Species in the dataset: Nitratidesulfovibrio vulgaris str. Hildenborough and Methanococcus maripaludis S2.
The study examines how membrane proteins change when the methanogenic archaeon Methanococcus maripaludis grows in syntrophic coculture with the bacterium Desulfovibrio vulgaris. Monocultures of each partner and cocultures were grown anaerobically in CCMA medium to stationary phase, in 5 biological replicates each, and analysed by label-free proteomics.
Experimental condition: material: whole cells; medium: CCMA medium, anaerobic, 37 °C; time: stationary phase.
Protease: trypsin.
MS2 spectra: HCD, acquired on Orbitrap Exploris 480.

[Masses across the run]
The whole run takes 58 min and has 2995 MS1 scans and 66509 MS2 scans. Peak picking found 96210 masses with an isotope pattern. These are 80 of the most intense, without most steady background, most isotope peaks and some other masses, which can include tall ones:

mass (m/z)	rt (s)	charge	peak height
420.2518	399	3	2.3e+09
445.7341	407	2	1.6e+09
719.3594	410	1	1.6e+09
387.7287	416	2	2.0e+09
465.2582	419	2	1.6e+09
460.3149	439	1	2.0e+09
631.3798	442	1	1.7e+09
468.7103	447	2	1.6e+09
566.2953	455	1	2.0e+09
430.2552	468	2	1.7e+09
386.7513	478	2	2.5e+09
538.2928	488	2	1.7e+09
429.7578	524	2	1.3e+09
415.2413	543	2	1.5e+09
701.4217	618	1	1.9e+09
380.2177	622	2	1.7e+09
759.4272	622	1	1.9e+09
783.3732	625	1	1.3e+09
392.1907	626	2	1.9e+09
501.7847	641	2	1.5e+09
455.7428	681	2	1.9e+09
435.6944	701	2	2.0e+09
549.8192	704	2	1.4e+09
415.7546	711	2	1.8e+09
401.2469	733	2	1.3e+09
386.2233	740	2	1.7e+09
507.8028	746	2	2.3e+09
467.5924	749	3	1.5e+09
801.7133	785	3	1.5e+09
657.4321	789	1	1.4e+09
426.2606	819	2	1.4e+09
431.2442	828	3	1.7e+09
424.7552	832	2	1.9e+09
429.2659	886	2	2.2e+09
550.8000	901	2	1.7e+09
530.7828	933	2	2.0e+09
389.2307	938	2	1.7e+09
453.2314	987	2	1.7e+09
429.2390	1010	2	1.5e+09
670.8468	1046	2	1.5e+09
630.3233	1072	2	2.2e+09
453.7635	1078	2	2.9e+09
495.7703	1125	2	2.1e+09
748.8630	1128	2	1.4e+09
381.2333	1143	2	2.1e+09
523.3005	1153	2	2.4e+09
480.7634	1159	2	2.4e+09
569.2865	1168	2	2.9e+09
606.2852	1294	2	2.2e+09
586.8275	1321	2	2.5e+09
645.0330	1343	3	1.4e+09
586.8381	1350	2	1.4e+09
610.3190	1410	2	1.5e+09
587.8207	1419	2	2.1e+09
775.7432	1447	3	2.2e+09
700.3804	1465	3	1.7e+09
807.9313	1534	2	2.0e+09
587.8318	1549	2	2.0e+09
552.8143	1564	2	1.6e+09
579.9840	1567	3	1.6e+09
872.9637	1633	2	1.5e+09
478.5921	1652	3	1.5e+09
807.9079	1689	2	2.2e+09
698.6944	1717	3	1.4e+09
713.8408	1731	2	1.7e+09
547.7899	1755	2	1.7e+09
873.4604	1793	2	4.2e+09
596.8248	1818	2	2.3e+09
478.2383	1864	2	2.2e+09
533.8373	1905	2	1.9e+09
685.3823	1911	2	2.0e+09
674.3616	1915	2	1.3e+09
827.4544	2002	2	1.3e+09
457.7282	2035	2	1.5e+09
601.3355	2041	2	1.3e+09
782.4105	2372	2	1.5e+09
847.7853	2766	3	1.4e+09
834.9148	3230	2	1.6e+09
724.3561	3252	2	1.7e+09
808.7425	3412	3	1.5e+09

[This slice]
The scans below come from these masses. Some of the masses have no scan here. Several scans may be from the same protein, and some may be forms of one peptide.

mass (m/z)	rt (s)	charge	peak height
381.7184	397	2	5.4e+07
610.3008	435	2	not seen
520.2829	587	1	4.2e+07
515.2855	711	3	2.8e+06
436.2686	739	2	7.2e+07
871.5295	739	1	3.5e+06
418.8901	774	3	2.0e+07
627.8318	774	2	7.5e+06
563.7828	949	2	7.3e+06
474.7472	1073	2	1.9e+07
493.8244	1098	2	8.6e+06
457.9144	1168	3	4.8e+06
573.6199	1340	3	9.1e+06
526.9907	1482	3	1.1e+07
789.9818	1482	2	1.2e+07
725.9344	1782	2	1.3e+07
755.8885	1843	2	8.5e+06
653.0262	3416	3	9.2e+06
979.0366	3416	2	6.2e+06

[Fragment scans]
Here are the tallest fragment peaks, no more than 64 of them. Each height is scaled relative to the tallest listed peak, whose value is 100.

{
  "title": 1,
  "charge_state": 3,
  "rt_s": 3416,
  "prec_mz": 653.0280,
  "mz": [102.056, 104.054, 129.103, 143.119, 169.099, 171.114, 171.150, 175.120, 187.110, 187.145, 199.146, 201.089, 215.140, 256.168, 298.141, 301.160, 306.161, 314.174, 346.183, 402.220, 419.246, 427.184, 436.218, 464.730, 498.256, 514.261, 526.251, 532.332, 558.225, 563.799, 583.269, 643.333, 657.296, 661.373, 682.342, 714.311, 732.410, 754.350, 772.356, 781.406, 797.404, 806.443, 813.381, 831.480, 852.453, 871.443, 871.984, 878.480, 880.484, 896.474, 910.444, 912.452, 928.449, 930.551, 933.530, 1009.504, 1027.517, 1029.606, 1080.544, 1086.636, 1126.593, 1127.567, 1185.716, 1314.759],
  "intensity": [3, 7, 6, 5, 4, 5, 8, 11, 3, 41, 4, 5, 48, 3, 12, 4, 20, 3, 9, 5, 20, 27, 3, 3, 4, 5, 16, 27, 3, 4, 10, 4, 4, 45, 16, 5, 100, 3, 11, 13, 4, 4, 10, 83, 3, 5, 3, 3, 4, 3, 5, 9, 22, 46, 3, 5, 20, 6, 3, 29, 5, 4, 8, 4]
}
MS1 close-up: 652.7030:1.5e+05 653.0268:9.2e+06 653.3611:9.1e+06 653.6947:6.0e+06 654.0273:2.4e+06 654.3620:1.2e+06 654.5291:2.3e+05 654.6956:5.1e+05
Shortlist:
* TLMPAEEVGVVVAEILMR: 99%
Annotation:
175.12	y1
306.16	y2
419.25	y3
532.33	y4
661.37	y5
732.41	y6
831.48	y7
930.55	y8
1029.61	y9
1086.64	y10
1185.72	y11
1314.76	y12
806.44	y15++
215.14	b2
346.18	b3
772.36	b7
871.44	b8
928.45	b9
1027.52	b10
1126.59	b11
402.22	y3-NH3
754.35	b7-H2O
910.44	b9-H2O
1009.50	b10-H2O
187.15	a2
143.12	internal VA-CO
169.10	internal PA
171.11	internal VA
171.15	internal VV-CO
199.15	internal VV
201.09	internal AE
256.17	internal VGV
298.14	internal PAE
314.17	internal AEI
427.18	internal PAEE
526.25	internal PAEEV
102.06	imm E
104.05	imm M

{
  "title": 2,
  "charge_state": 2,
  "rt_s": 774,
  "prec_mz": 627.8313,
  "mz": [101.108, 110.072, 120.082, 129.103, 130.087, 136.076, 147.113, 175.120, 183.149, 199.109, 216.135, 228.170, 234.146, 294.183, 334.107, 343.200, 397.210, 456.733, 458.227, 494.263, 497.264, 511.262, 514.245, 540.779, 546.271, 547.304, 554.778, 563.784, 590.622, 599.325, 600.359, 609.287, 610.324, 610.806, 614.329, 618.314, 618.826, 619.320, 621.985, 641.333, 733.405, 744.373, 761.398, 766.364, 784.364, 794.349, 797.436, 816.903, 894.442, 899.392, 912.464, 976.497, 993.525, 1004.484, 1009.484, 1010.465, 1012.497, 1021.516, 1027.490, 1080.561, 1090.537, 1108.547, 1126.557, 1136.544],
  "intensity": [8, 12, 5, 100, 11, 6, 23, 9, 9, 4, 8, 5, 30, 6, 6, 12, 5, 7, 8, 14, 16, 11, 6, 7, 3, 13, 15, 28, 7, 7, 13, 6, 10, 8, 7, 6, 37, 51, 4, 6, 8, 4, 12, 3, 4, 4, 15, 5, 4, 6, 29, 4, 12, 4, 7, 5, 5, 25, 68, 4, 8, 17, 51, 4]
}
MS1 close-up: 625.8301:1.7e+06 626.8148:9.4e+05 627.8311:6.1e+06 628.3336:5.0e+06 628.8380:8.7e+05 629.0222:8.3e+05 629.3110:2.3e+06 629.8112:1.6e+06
Shortlist:
* KVDDRFPYSK: 99%
Annotation:
147.11	y1
234.15	y2
397.21	y3
494.26	y4
641.33	y5
797.44	y6
912.46	y7
456.73	y7++
1027.49	y8
514.25	y8++
1126.56	y9
563.78	y9++
228.17	b2
343.20	b3
458.23	b4
614.33	b5
761.40	b6
1021.52	b8
511.26	b8++
1108.55	b9
554.78	b9++
129.10	y1-H2O
130.09	y1-NH3
216.14	y2-H2O
1009.48	y8-H2O
1010.47	y8-NH3
744.37	b6-NH3
1004.48	b8-NH3
1090.54	b9-H2O
101.11	a1
733.41	a6
993.53	a8
1080.56	a9
618.83	parent-H2O++
619.32	parent-NH3++
120.08	imm F
136.08	imm Y

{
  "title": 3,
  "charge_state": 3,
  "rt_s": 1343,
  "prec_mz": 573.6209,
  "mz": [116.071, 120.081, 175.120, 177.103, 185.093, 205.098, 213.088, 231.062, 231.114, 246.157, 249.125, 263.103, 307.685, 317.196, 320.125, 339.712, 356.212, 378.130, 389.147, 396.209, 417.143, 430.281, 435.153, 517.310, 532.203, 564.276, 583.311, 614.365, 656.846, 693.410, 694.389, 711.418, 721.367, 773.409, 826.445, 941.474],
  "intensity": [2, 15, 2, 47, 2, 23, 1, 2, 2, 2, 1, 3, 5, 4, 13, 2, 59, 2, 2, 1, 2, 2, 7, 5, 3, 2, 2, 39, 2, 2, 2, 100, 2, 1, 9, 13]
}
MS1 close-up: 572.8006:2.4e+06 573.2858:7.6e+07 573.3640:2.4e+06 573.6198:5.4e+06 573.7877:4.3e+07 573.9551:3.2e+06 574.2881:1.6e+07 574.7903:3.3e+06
Shortlist:
* EFEFSTSPDLPHRR as its M+1 isotope: 85%
Annotation:
175.12	y1
339.71	y5++
583.31	y10++
656.85	y11++
721.37	y12++
249.13	a2
120.08	imm F

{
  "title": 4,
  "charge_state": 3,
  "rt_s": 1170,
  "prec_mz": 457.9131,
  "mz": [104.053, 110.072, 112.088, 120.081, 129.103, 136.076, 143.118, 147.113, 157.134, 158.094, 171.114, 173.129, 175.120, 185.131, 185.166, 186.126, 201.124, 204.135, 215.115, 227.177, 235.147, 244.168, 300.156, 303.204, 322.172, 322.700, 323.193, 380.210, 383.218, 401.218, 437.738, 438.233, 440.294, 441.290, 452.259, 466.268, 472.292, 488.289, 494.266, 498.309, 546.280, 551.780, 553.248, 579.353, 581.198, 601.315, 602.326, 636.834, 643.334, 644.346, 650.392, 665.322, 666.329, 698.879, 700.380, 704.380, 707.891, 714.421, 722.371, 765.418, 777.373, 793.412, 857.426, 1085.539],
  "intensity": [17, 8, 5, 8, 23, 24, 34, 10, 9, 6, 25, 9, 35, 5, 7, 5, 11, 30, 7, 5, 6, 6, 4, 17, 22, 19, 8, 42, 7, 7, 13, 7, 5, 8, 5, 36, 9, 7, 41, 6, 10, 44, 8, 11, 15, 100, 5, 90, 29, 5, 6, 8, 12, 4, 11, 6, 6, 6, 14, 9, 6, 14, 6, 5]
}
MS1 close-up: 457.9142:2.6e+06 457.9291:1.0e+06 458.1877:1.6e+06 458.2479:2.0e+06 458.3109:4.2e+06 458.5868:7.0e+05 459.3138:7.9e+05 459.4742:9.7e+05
Shortlist:
* VAVDIDDREALR: 99%
Annotation:
175.12	y1
488.29	y4
322.70	y5++
380.21	y6++
494.27	y8++
551.78	y9++
601.32	y10++
636.83	y11++
171.11	b2
158.09	y1-NH3
143.12	a2
157.13	internal AL-CO
185.13	internal AL
112.09	imm R-NH3

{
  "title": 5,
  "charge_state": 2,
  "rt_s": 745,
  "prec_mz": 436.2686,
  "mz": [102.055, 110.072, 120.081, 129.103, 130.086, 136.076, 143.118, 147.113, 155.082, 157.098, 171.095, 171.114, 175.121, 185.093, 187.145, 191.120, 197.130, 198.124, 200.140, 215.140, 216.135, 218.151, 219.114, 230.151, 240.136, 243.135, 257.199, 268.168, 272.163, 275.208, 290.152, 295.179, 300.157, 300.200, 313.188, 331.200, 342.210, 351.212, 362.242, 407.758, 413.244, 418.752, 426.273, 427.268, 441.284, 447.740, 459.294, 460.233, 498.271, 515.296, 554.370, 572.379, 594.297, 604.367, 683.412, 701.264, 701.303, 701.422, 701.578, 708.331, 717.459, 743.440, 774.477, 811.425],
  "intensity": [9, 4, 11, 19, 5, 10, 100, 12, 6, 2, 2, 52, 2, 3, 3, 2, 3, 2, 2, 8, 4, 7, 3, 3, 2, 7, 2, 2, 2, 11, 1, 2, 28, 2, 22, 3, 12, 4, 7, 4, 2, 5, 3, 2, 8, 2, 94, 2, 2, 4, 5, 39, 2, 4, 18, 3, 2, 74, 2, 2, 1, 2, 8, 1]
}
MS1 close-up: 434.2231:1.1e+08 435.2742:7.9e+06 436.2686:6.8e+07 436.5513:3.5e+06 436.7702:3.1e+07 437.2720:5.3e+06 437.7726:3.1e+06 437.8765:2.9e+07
Shortlist:
* GLELPSKK: 99%
Annotation:
147.11	y1
275.21	y2
362.24	y3
459.29	y4
230.15	y4++
572.38	y5
701.42	y6
351.21	y6++
407.76	y7++
171.11	b2
300.16	b3
413.24	b4
129.10	y1-H2O
130.09	y1-NH3
257.20	y2-H2O
441.28	y4-H2O
554.37	y5-H2O
683.41	y6-H2O
342.21	y6-H2O++
143.12	a2
272.16	a3
157.10	internal PS-CO
185.09	internal PS
198.12	internal SK-H2O
215.14	internal LE-CO
216.14	internal SK
243.14	internal LE
295.18	internal PSK-H2O
313.19	internal PSK
426.27	internal LPSK
102.06	imm E

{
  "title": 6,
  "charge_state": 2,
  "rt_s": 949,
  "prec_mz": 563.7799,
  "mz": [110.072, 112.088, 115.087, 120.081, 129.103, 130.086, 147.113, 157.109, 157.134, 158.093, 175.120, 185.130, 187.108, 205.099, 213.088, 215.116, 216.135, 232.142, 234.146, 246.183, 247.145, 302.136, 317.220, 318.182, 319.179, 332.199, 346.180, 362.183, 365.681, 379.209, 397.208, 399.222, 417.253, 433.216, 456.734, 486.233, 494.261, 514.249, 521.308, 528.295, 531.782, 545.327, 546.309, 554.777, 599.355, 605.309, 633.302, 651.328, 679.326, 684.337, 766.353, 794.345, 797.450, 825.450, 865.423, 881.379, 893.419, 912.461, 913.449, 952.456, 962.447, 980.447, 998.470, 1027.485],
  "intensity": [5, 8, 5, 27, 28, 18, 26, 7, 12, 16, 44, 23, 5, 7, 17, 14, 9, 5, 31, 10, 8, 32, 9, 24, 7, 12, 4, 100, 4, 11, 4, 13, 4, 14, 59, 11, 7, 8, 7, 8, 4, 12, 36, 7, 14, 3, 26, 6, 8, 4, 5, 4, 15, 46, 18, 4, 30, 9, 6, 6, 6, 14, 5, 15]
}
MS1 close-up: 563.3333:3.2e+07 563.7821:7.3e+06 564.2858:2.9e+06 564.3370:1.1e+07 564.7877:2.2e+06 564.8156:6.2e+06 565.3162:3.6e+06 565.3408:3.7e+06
Relative to scan 2, the neutral mass is about 128.10 Da lighter. The peaks in common include that scan's y1, y2, y3, y4, y7, y7++, y8 and y8++. Moved by the same mass: that scan's b5 to 486.23 (b4 here), b6 to 633.30 (b5 here), b8 to 893.42 (b7 here), b9 to 980.45 (b8 here).
Shortlist:
* VDDRFPYSK: 90%
Annotation:
147.11	y1
234.15	y2
397.21	y3
494.26	y4
399.22	y6++
912.46	y7
456.73	y7++
1027.49	y8
514.25	y8++
486.23	b4
633.30	b5
365.68	b6++
893.42	b7
980.45	b8
129.10	y1-H2O
130.09	y1-NH3
216.14	y2-H2O
962.45	b8-H2O
187.11	a2
302.14	a3
605.31	a5
865.42	a7
952.46	a8
554.78	parent-H2O++
112.09	imm R-NH3
120.08	imm F

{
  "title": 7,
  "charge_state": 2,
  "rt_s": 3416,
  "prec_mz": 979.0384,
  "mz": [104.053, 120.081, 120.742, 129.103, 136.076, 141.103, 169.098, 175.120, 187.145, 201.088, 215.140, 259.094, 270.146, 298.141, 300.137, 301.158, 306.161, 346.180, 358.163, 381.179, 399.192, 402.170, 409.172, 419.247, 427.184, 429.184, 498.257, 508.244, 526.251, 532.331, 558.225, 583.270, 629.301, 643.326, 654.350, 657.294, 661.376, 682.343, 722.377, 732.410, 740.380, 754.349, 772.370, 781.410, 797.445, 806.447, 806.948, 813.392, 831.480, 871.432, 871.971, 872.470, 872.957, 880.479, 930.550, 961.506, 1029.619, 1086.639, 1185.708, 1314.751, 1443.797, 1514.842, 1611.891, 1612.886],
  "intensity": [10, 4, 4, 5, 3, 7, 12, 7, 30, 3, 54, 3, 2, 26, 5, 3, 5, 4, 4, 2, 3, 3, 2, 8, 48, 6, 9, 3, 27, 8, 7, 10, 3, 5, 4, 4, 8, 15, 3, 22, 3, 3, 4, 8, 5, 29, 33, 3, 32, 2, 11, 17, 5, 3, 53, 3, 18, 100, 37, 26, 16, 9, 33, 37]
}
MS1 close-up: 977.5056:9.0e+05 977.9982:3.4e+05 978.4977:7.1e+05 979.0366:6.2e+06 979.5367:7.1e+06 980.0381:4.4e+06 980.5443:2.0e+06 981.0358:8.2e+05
Same neutral mass as scan 1, in a different charge state and at about the same time. Recurring here: scan 1's y6, y7, y8, y9, y10, y11, y12 and y15++.
Shortlist:
* TLMPAEEVGVVVAEILMR: 99%
Annotation:
175.12	y1
306.16	y2
419.25	y3
532.33	y4
661.38	y5
732.41	y6
831.48	y7
930.55	y8
1029.62	y9
1086.64	y10
1185.71	y11
1314.75	y12
1443.80	y13
1514.84	y14
1611.89	y15
806.45	y15++
871.97	y16++
215.14	b2
346.18	b3
871.43	b8
797.45	y15-H2O++
754.35	b7-H2O
187.15	a2
141.10	internal PA-CO
169.10	internal PA
201.09	internal AE
259.09	internal EE
298.14	internal PAE
300.14	internal MPA
358.16	internal EEV
427.18	internal PAEE
429.18	internal MPAE
526.25	internal PAEEV
104.05	imm M
806.95	y15++ M+1
872.47	y16++ M+1
1612.89	y15 M+1

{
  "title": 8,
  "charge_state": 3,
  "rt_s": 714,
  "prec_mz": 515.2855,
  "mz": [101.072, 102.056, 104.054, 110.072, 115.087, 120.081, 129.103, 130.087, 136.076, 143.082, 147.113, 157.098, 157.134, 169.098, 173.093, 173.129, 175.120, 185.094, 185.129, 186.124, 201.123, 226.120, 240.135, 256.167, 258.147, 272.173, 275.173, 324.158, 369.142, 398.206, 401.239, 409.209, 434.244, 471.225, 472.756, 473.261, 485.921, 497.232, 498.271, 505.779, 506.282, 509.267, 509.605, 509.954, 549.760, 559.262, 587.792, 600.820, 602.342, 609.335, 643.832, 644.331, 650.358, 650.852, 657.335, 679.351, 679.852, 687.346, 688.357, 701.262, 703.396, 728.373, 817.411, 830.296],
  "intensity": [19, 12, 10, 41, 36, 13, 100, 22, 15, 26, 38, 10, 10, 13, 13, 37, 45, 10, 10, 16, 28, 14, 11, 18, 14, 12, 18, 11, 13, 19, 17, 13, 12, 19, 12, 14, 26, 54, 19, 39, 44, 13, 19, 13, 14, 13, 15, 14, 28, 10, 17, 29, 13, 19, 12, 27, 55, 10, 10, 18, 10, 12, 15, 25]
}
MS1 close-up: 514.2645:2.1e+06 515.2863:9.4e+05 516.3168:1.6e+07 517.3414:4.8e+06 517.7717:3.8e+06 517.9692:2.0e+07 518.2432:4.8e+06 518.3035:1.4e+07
Shortlist: none found

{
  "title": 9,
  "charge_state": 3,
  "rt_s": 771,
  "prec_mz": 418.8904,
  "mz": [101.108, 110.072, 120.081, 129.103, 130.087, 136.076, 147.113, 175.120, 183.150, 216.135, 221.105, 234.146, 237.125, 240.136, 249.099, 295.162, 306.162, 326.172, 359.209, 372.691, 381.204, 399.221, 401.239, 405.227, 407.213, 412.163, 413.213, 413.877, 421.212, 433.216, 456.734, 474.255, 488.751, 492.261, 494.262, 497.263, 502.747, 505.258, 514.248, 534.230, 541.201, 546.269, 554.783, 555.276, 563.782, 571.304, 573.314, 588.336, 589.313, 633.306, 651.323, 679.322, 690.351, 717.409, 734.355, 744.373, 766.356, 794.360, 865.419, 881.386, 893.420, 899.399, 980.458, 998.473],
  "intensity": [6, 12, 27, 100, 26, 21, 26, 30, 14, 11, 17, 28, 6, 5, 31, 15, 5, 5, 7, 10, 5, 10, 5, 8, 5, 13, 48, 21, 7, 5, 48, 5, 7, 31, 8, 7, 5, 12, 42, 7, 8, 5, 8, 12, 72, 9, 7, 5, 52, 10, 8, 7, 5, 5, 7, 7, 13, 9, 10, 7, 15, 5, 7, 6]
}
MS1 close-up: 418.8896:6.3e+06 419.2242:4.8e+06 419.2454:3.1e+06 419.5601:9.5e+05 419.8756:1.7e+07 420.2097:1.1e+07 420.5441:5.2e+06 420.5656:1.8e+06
The same neutral mass as scan 2, at another charge and at about the same time. Shared peaks include scan 2's y1, y2, y4, y7++, y8++ and y9++.
Shortlist:
* KVDDRFPYSK: 99%
Annotation:
147.11	y1
234.15	y2
494.26	y4
399.22	y6++
456.73	y7++
514.25	y8++
563.78	y9++
381.20	b6++
129.10	y1-H2O
130.09	y1-NH3
216.14	y2-H2O
326.17	b3-NH3
221.11	b4-NH3++
744.37	b6-NH3
372.69	b6-NH3++
421.21	b7-NH3++
502.75	b8-NH3++
546.27	b9-NH3++
101.11	a1
413.21	parent-NH3+++
534.23	internal DDRF
120.08	imm F
136.08	imm Y

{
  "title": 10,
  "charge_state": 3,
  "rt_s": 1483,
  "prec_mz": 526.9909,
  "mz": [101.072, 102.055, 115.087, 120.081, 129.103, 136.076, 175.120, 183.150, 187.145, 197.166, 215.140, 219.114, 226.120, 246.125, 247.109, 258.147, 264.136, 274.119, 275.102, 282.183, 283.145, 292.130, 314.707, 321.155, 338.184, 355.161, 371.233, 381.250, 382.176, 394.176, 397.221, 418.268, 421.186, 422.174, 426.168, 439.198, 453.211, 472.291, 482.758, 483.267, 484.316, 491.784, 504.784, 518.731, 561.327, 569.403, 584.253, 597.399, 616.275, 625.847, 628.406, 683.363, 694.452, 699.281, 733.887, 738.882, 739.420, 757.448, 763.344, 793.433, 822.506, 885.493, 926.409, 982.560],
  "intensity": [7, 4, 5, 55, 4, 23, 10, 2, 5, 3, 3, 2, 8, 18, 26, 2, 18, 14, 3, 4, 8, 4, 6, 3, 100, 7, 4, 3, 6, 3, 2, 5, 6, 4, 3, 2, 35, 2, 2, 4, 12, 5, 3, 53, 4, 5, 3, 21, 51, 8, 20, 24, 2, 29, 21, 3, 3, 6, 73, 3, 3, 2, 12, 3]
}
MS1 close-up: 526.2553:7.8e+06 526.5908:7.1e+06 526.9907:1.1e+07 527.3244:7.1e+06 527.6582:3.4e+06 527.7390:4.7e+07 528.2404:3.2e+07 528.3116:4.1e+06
Shortlist:
* KEIIIPQEPIAVTK: 90%
Annotation:
418.27	y4
628.41	y6
314.71	y6++
757.45	y7
982.56	y9
491.78	y9++
258.15	b2
371.23	b3
484.32	b4
597.40	b5
694.45	b6
822.51	b7
129.10	y1-H2O
483.27	y9-NH3++
569.40	a5
101.07	imm Q
102.06	imm E
Probably co-isolated: QYFYDYR (2+, m/z 527.74): y1 175.12, b2 292.13, y2 338.18, b3 439.20, y3 453.21, y4 616.28, y5 763.34, y6 926.41

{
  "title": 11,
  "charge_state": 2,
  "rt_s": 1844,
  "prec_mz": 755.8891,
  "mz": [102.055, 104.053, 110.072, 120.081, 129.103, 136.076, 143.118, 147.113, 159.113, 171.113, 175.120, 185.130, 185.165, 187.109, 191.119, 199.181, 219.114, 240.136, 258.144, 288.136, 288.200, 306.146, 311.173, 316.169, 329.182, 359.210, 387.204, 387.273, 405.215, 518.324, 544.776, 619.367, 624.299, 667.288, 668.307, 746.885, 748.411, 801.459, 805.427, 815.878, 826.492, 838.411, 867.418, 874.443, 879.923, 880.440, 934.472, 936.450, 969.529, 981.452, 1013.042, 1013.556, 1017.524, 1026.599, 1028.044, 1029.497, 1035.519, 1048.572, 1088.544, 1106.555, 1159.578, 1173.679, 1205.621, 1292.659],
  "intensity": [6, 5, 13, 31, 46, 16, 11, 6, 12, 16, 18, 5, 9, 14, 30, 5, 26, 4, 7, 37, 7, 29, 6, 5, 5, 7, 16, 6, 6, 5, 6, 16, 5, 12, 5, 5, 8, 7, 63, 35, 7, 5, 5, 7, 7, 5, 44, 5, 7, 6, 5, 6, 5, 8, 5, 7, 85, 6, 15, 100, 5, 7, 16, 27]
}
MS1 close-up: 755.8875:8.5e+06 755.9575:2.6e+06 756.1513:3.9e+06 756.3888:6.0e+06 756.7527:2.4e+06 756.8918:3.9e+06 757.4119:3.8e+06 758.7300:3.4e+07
Shortlist:
* AFSVATEGETMVLR: 99%
Annotation:
175.12	y1
387.27	y3
619.37	y5
748.41	y6
805.43	y7
934.47	y8
1035.52	y9
1106.56	y10
1205.62	y11
1292.66	y12
219.11	b2
306.15	b3
405.22	b4
1088.54	y10-H2O
544.78	y10-H2O++
288.14	b3-H2O
387.20	b4-H2O
191.12	a2
746.89	parent-H2O++
143.12	internal VA-CO
159.11	internal SV-CO
171.11	internal VA
187.11	internal SV
240.14	internal SVA-H2O
258.14	internal SVA
102.06	imm E
104.05	imm M
120.08	imm F

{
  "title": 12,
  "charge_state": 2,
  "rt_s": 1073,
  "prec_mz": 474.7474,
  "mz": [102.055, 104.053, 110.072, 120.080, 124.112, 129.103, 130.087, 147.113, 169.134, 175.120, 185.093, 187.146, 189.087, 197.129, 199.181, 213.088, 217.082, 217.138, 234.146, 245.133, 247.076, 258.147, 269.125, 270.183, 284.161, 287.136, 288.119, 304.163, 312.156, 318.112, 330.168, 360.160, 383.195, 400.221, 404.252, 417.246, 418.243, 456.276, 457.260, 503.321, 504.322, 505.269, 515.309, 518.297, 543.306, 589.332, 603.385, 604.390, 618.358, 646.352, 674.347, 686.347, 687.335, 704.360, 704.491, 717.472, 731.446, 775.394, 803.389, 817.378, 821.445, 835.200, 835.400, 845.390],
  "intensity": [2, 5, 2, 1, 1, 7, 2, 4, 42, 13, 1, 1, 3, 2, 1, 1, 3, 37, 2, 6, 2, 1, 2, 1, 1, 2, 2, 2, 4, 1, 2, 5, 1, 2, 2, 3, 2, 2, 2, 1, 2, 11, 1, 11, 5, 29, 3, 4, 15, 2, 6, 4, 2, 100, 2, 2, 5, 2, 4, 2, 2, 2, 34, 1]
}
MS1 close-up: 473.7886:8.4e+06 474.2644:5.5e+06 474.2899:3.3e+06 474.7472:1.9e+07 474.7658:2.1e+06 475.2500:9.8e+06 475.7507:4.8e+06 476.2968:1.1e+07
Shortlist:
* LMDATLER: 99%
Annotation:
175.12	y1
304.16	y2
417.25	y3
518.30	y4
589.33	y5
704.36	y6
835.40	y7
245.13	b2
360.16	b3
287.14	y2-NH3
400.22	y3-NH3
686.35	y6-H2O
687.34	y6-NH3
217.14	a2
247.08	internal MD
288.12	internal DAT
318.11	internal MDA
102.06	imm E
104.05	imm M

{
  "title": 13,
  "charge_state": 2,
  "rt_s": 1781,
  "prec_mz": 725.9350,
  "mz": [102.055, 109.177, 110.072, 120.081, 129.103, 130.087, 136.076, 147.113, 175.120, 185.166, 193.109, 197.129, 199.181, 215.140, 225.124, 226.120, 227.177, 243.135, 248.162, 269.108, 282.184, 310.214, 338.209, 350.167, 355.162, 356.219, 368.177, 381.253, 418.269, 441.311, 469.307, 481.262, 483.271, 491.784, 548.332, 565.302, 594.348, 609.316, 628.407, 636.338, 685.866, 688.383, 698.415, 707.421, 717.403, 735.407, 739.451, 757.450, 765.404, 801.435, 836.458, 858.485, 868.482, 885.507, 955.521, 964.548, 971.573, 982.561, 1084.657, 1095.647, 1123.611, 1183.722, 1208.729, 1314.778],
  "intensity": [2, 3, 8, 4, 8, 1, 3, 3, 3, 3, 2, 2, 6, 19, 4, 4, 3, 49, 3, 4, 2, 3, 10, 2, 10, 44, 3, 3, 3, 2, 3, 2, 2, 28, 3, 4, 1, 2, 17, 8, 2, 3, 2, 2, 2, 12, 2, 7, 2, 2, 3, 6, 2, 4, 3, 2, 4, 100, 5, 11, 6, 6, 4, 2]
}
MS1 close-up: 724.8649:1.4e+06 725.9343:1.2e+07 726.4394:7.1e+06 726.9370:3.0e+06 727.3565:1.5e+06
Relative to scan 10, the neutral mass is about 128.10 Da lighter. Shared peaks include scan 10's y4, y6, y7, y9 and y9++. Shifted by that mass: that scan's b3 to 243.14 (b2 here), b4 to 356.22 (b3 here), b5 to 469.31 (b4 here).
Shortlist:
* EIIIPQEPIAVTK: 99%
Annotation:
147.11	y1
248.16	y2
418.27	y4
628.41	y6
757.45	y7
885.51	y8
982.56	y9
491.78	y9++
1095.65	y10
548.33	y10++
1208.73	y11
243.14	b2
356.22	b3
469.31	b4
129.10	y1-H2O
130.09	y1-NH3
868.48	y8-NH3
964.55	y9-H2O
483.27	y9-NH3++
225.12	b2-H2O
338.21	b3-H2O
102.06	a1
215.14	a2
441.31	a4
199.18	internal II-CO
226.12	internal PQ
227.18	internal II
282.18	internal PIA
355.16	internal PQE
381.25	internal PIAV
565.30	internal PQEPI
636.34	internal PQEPIA
Probably co-isolated: HMVLLGIGGSALGAR (2+, m/z 726.42): y1 175.12, b2 269.11, b3 368.18, b4 481.26, b5 594.35, y10 858.49, y11 971.57, y12 1084.66, y13 1183.72

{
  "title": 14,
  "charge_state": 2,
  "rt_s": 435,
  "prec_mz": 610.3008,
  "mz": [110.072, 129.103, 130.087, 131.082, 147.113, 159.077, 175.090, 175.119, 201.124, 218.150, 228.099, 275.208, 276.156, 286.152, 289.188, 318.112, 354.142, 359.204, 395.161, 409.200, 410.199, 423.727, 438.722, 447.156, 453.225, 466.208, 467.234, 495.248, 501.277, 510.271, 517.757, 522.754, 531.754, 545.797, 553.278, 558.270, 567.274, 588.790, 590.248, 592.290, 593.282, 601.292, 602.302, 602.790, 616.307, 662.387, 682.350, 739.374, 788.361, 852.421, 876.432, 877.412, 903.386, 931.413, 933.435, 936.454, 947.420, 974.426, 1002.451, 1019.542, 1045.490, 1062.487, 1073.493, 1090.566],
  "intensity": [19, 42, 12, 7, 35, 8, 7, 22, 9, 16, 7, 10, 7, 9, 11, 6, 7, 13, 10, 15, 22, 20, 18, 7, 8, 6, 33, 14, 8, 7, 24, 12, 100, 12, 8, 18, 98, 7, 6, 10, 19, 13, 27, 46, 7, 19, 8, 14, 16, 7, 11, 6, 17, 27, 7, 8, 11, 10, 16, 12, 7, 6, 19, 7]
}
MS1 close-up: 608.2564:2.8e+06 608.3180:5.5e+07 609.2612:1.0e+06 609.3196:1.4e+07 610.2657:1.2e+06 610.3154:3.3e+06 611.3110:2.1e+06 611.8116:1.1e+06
Shortlist:
* MVHEGKEYAR: 70%
Annotation:
175.12	y1
852.42	y7
495.25	y8++
974.43	b8
1045.49	b9
601.29	parent-H2O++
110.07	imm H

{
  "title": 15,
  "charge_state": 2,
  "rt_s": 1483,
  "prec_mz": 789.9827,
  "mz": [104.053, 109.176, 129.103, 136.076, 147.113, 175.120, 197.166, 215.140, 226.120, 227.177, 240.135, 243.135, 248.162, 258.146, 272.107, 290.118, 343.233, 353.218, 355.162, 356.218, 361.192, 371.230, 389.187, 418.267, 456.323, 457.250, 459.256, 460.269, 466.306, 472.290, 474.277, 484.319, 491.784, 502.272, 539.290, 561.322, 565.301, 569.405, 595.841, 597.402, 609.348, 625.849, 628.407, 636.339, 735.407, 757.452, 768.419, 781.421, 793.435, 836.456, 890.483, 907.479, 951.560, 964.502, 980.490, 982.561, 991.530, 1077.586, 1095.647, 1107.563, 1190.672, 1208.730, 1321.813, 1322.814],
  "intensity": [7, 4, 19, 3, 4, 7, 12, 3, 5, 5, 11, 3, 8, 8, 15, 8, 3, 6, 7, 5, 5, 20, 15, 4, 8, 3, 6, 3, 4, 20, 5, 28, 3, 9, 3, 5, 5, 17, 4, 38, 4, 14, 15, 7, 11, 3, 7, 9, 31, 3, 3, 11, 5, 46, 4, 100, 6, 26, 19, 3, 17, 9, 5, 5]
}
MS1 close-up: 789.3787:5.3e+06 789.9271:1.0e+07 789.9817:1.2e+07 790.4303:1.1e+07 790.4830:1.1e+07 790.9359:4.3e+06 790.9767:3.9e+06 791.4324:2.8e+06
Same neutral mass as scan 10, in a different charge state and at about the same time. The peaks in common include scan 10's b3, b4, b5, y4, y6, y7, y9 and y9++.
Shortlist:
* KEIIIPQEPIAVTK: 99%
Annotation:
147.11	y1
248.16	y2
418.27	y4
628.41	y6
757.45	y7
982.56	y9
491.78	y9++
1095.65	y10
1208.73	y11
1321.81	y12
258.15	b2
371.23	b3
484.32	b4
597.40	b5
951.56	b8
129.10	y1-H2O
240.14	b2-H2O
353.22	b3-H2O
466.31	b4-H2O
343.23	a3
456.32	a4
569.41	a5
215.14	internal EI-CO
226.12	internal PQ
227.18	internal II
243.14	internal EI
355.16	internal PQE
356.22	internal EII
565.30	internal PQEPI
636.34	internal PQEPIA
1322.81	y12 M+1

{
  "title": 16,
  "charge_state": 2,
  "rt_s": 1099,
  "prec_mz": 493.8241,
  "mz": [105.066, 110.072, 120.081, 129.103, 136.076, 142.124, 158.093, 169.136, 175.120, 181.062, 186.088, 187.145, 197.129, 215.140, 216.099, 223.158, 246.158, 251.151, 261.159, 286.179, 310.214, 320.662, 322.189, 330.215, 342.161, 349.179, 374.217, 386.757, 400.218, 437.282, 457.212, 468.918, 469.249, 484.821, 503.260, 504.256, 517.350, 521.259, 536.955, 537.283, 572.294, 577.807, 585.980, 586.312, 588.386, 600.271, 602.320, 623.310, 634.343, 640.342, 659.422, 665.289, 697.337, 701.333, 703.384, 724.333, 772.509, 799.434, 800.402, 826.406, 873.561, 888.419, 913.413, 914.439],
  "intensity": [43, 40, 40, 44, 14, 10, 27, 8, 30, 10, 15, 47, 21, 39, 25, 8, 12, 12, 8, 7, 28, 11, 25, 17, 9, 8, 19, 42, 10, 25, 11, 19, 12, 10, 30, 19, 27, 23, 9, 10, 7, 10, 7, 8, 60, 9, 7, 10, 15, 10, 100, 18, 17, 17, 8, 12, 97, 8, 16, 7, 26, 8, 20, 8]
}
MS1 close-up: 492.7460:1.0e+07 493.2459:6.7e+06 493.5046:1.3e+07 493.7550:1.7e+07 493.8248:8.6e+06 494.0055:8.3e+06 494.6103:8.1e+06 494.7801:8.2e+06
Shortlist:
* LTLAATLKR: 99%
Annotation:
175.12	y1
517.35	y4
588.39	y5
659.42	y6
330.22	y6++
772.51	y7
386.76	y7++
873.56	y8
437.28	y8++
215.14	b2
158.09	y1-NH3
197.13	b2-H2O
310.21	b3-H2O
187.15	a2
484.82	parent-H2O++
286.18	internal TLA
Probably co-isolated: SQFGFHLIKSEGHEAQR (4+, m/z 493.50): b2 216.10, y3 374.22, y4 503.26, y6 697.34, y8 913.41

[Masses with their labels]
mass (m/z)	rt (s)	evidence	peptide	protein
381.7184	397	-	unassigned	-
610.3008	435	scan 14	MVHEGKEYAR (uncertain)	vhuB, if the peptide is right
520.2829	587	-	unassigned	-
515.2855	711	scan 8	unassigned	-
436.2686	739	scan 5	GLELPSKK	vhuB
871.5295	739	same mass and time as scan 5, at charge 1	GLELPSKK	vhuB
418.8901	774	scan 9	KVDDRFPYSK	vhuB
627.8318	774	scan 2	KVDDRFPYSK	vhuB
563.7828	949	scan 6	VDDRFPYSK	vhuB
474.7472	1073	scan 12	LMDATLER	DUF4390 domain-containing protein (A0A0H3A5X5)
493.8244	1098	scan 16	LTLAATLKR	DUF4390 domain-containing protein (A0A0H3A5X5)
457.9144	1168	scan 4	VAVDIDDREALR	DUF4390 domain-containing protein (A0A0H3A5X5)
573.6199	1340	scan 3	EFEFSTSPDLPHRR as its M+1 isotope	DUF4390 domain-containing protein (A0A0H3A5X5)
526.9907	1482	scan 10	KEIIIPQEPIAVTK	vhuB
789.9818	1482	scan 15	KEIIIPQEPIAVTK	vhuB
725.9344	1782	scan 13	EIIIPQEPIAVTK	vhuB
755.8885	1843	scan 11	AFSVATEGETMVLR	DUF4390 domain-containing protein (A0A0H3A5X5)
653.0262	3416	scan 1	TLMPAEEVGVVVAEILMR	DUF4390 domain-containing protein (A0A0H3A5X5)
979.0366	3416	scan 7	TLMPAEEVGVVVAEILMR	DUF4390 domain-containing protein (A0A0H3A5X5)

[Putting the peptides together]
- Scans 1, 3, 4, 7, 11, 12 and 16: 6 peptides of DUF4390 domain-containing protein (Dvul_0437, A0A0H3A5X5, Nitratidesulfovibrio vulgaris). These scans cover residues 46-71, 82-90, 93-110, 117-130 and 137-144 of its 201 residues.
- Scans 2, 5, 6, 9, 10, 13 and 15: 5 peptides of Polyferredoxin, associated with F420-non-reducing hydrogenase (vhuB, Q6LWL7, Methanococcus maripaludis). These scans cover residues 67-76, 105-118 and 278-285 of its 383 residues. Scan 14 may belong here too.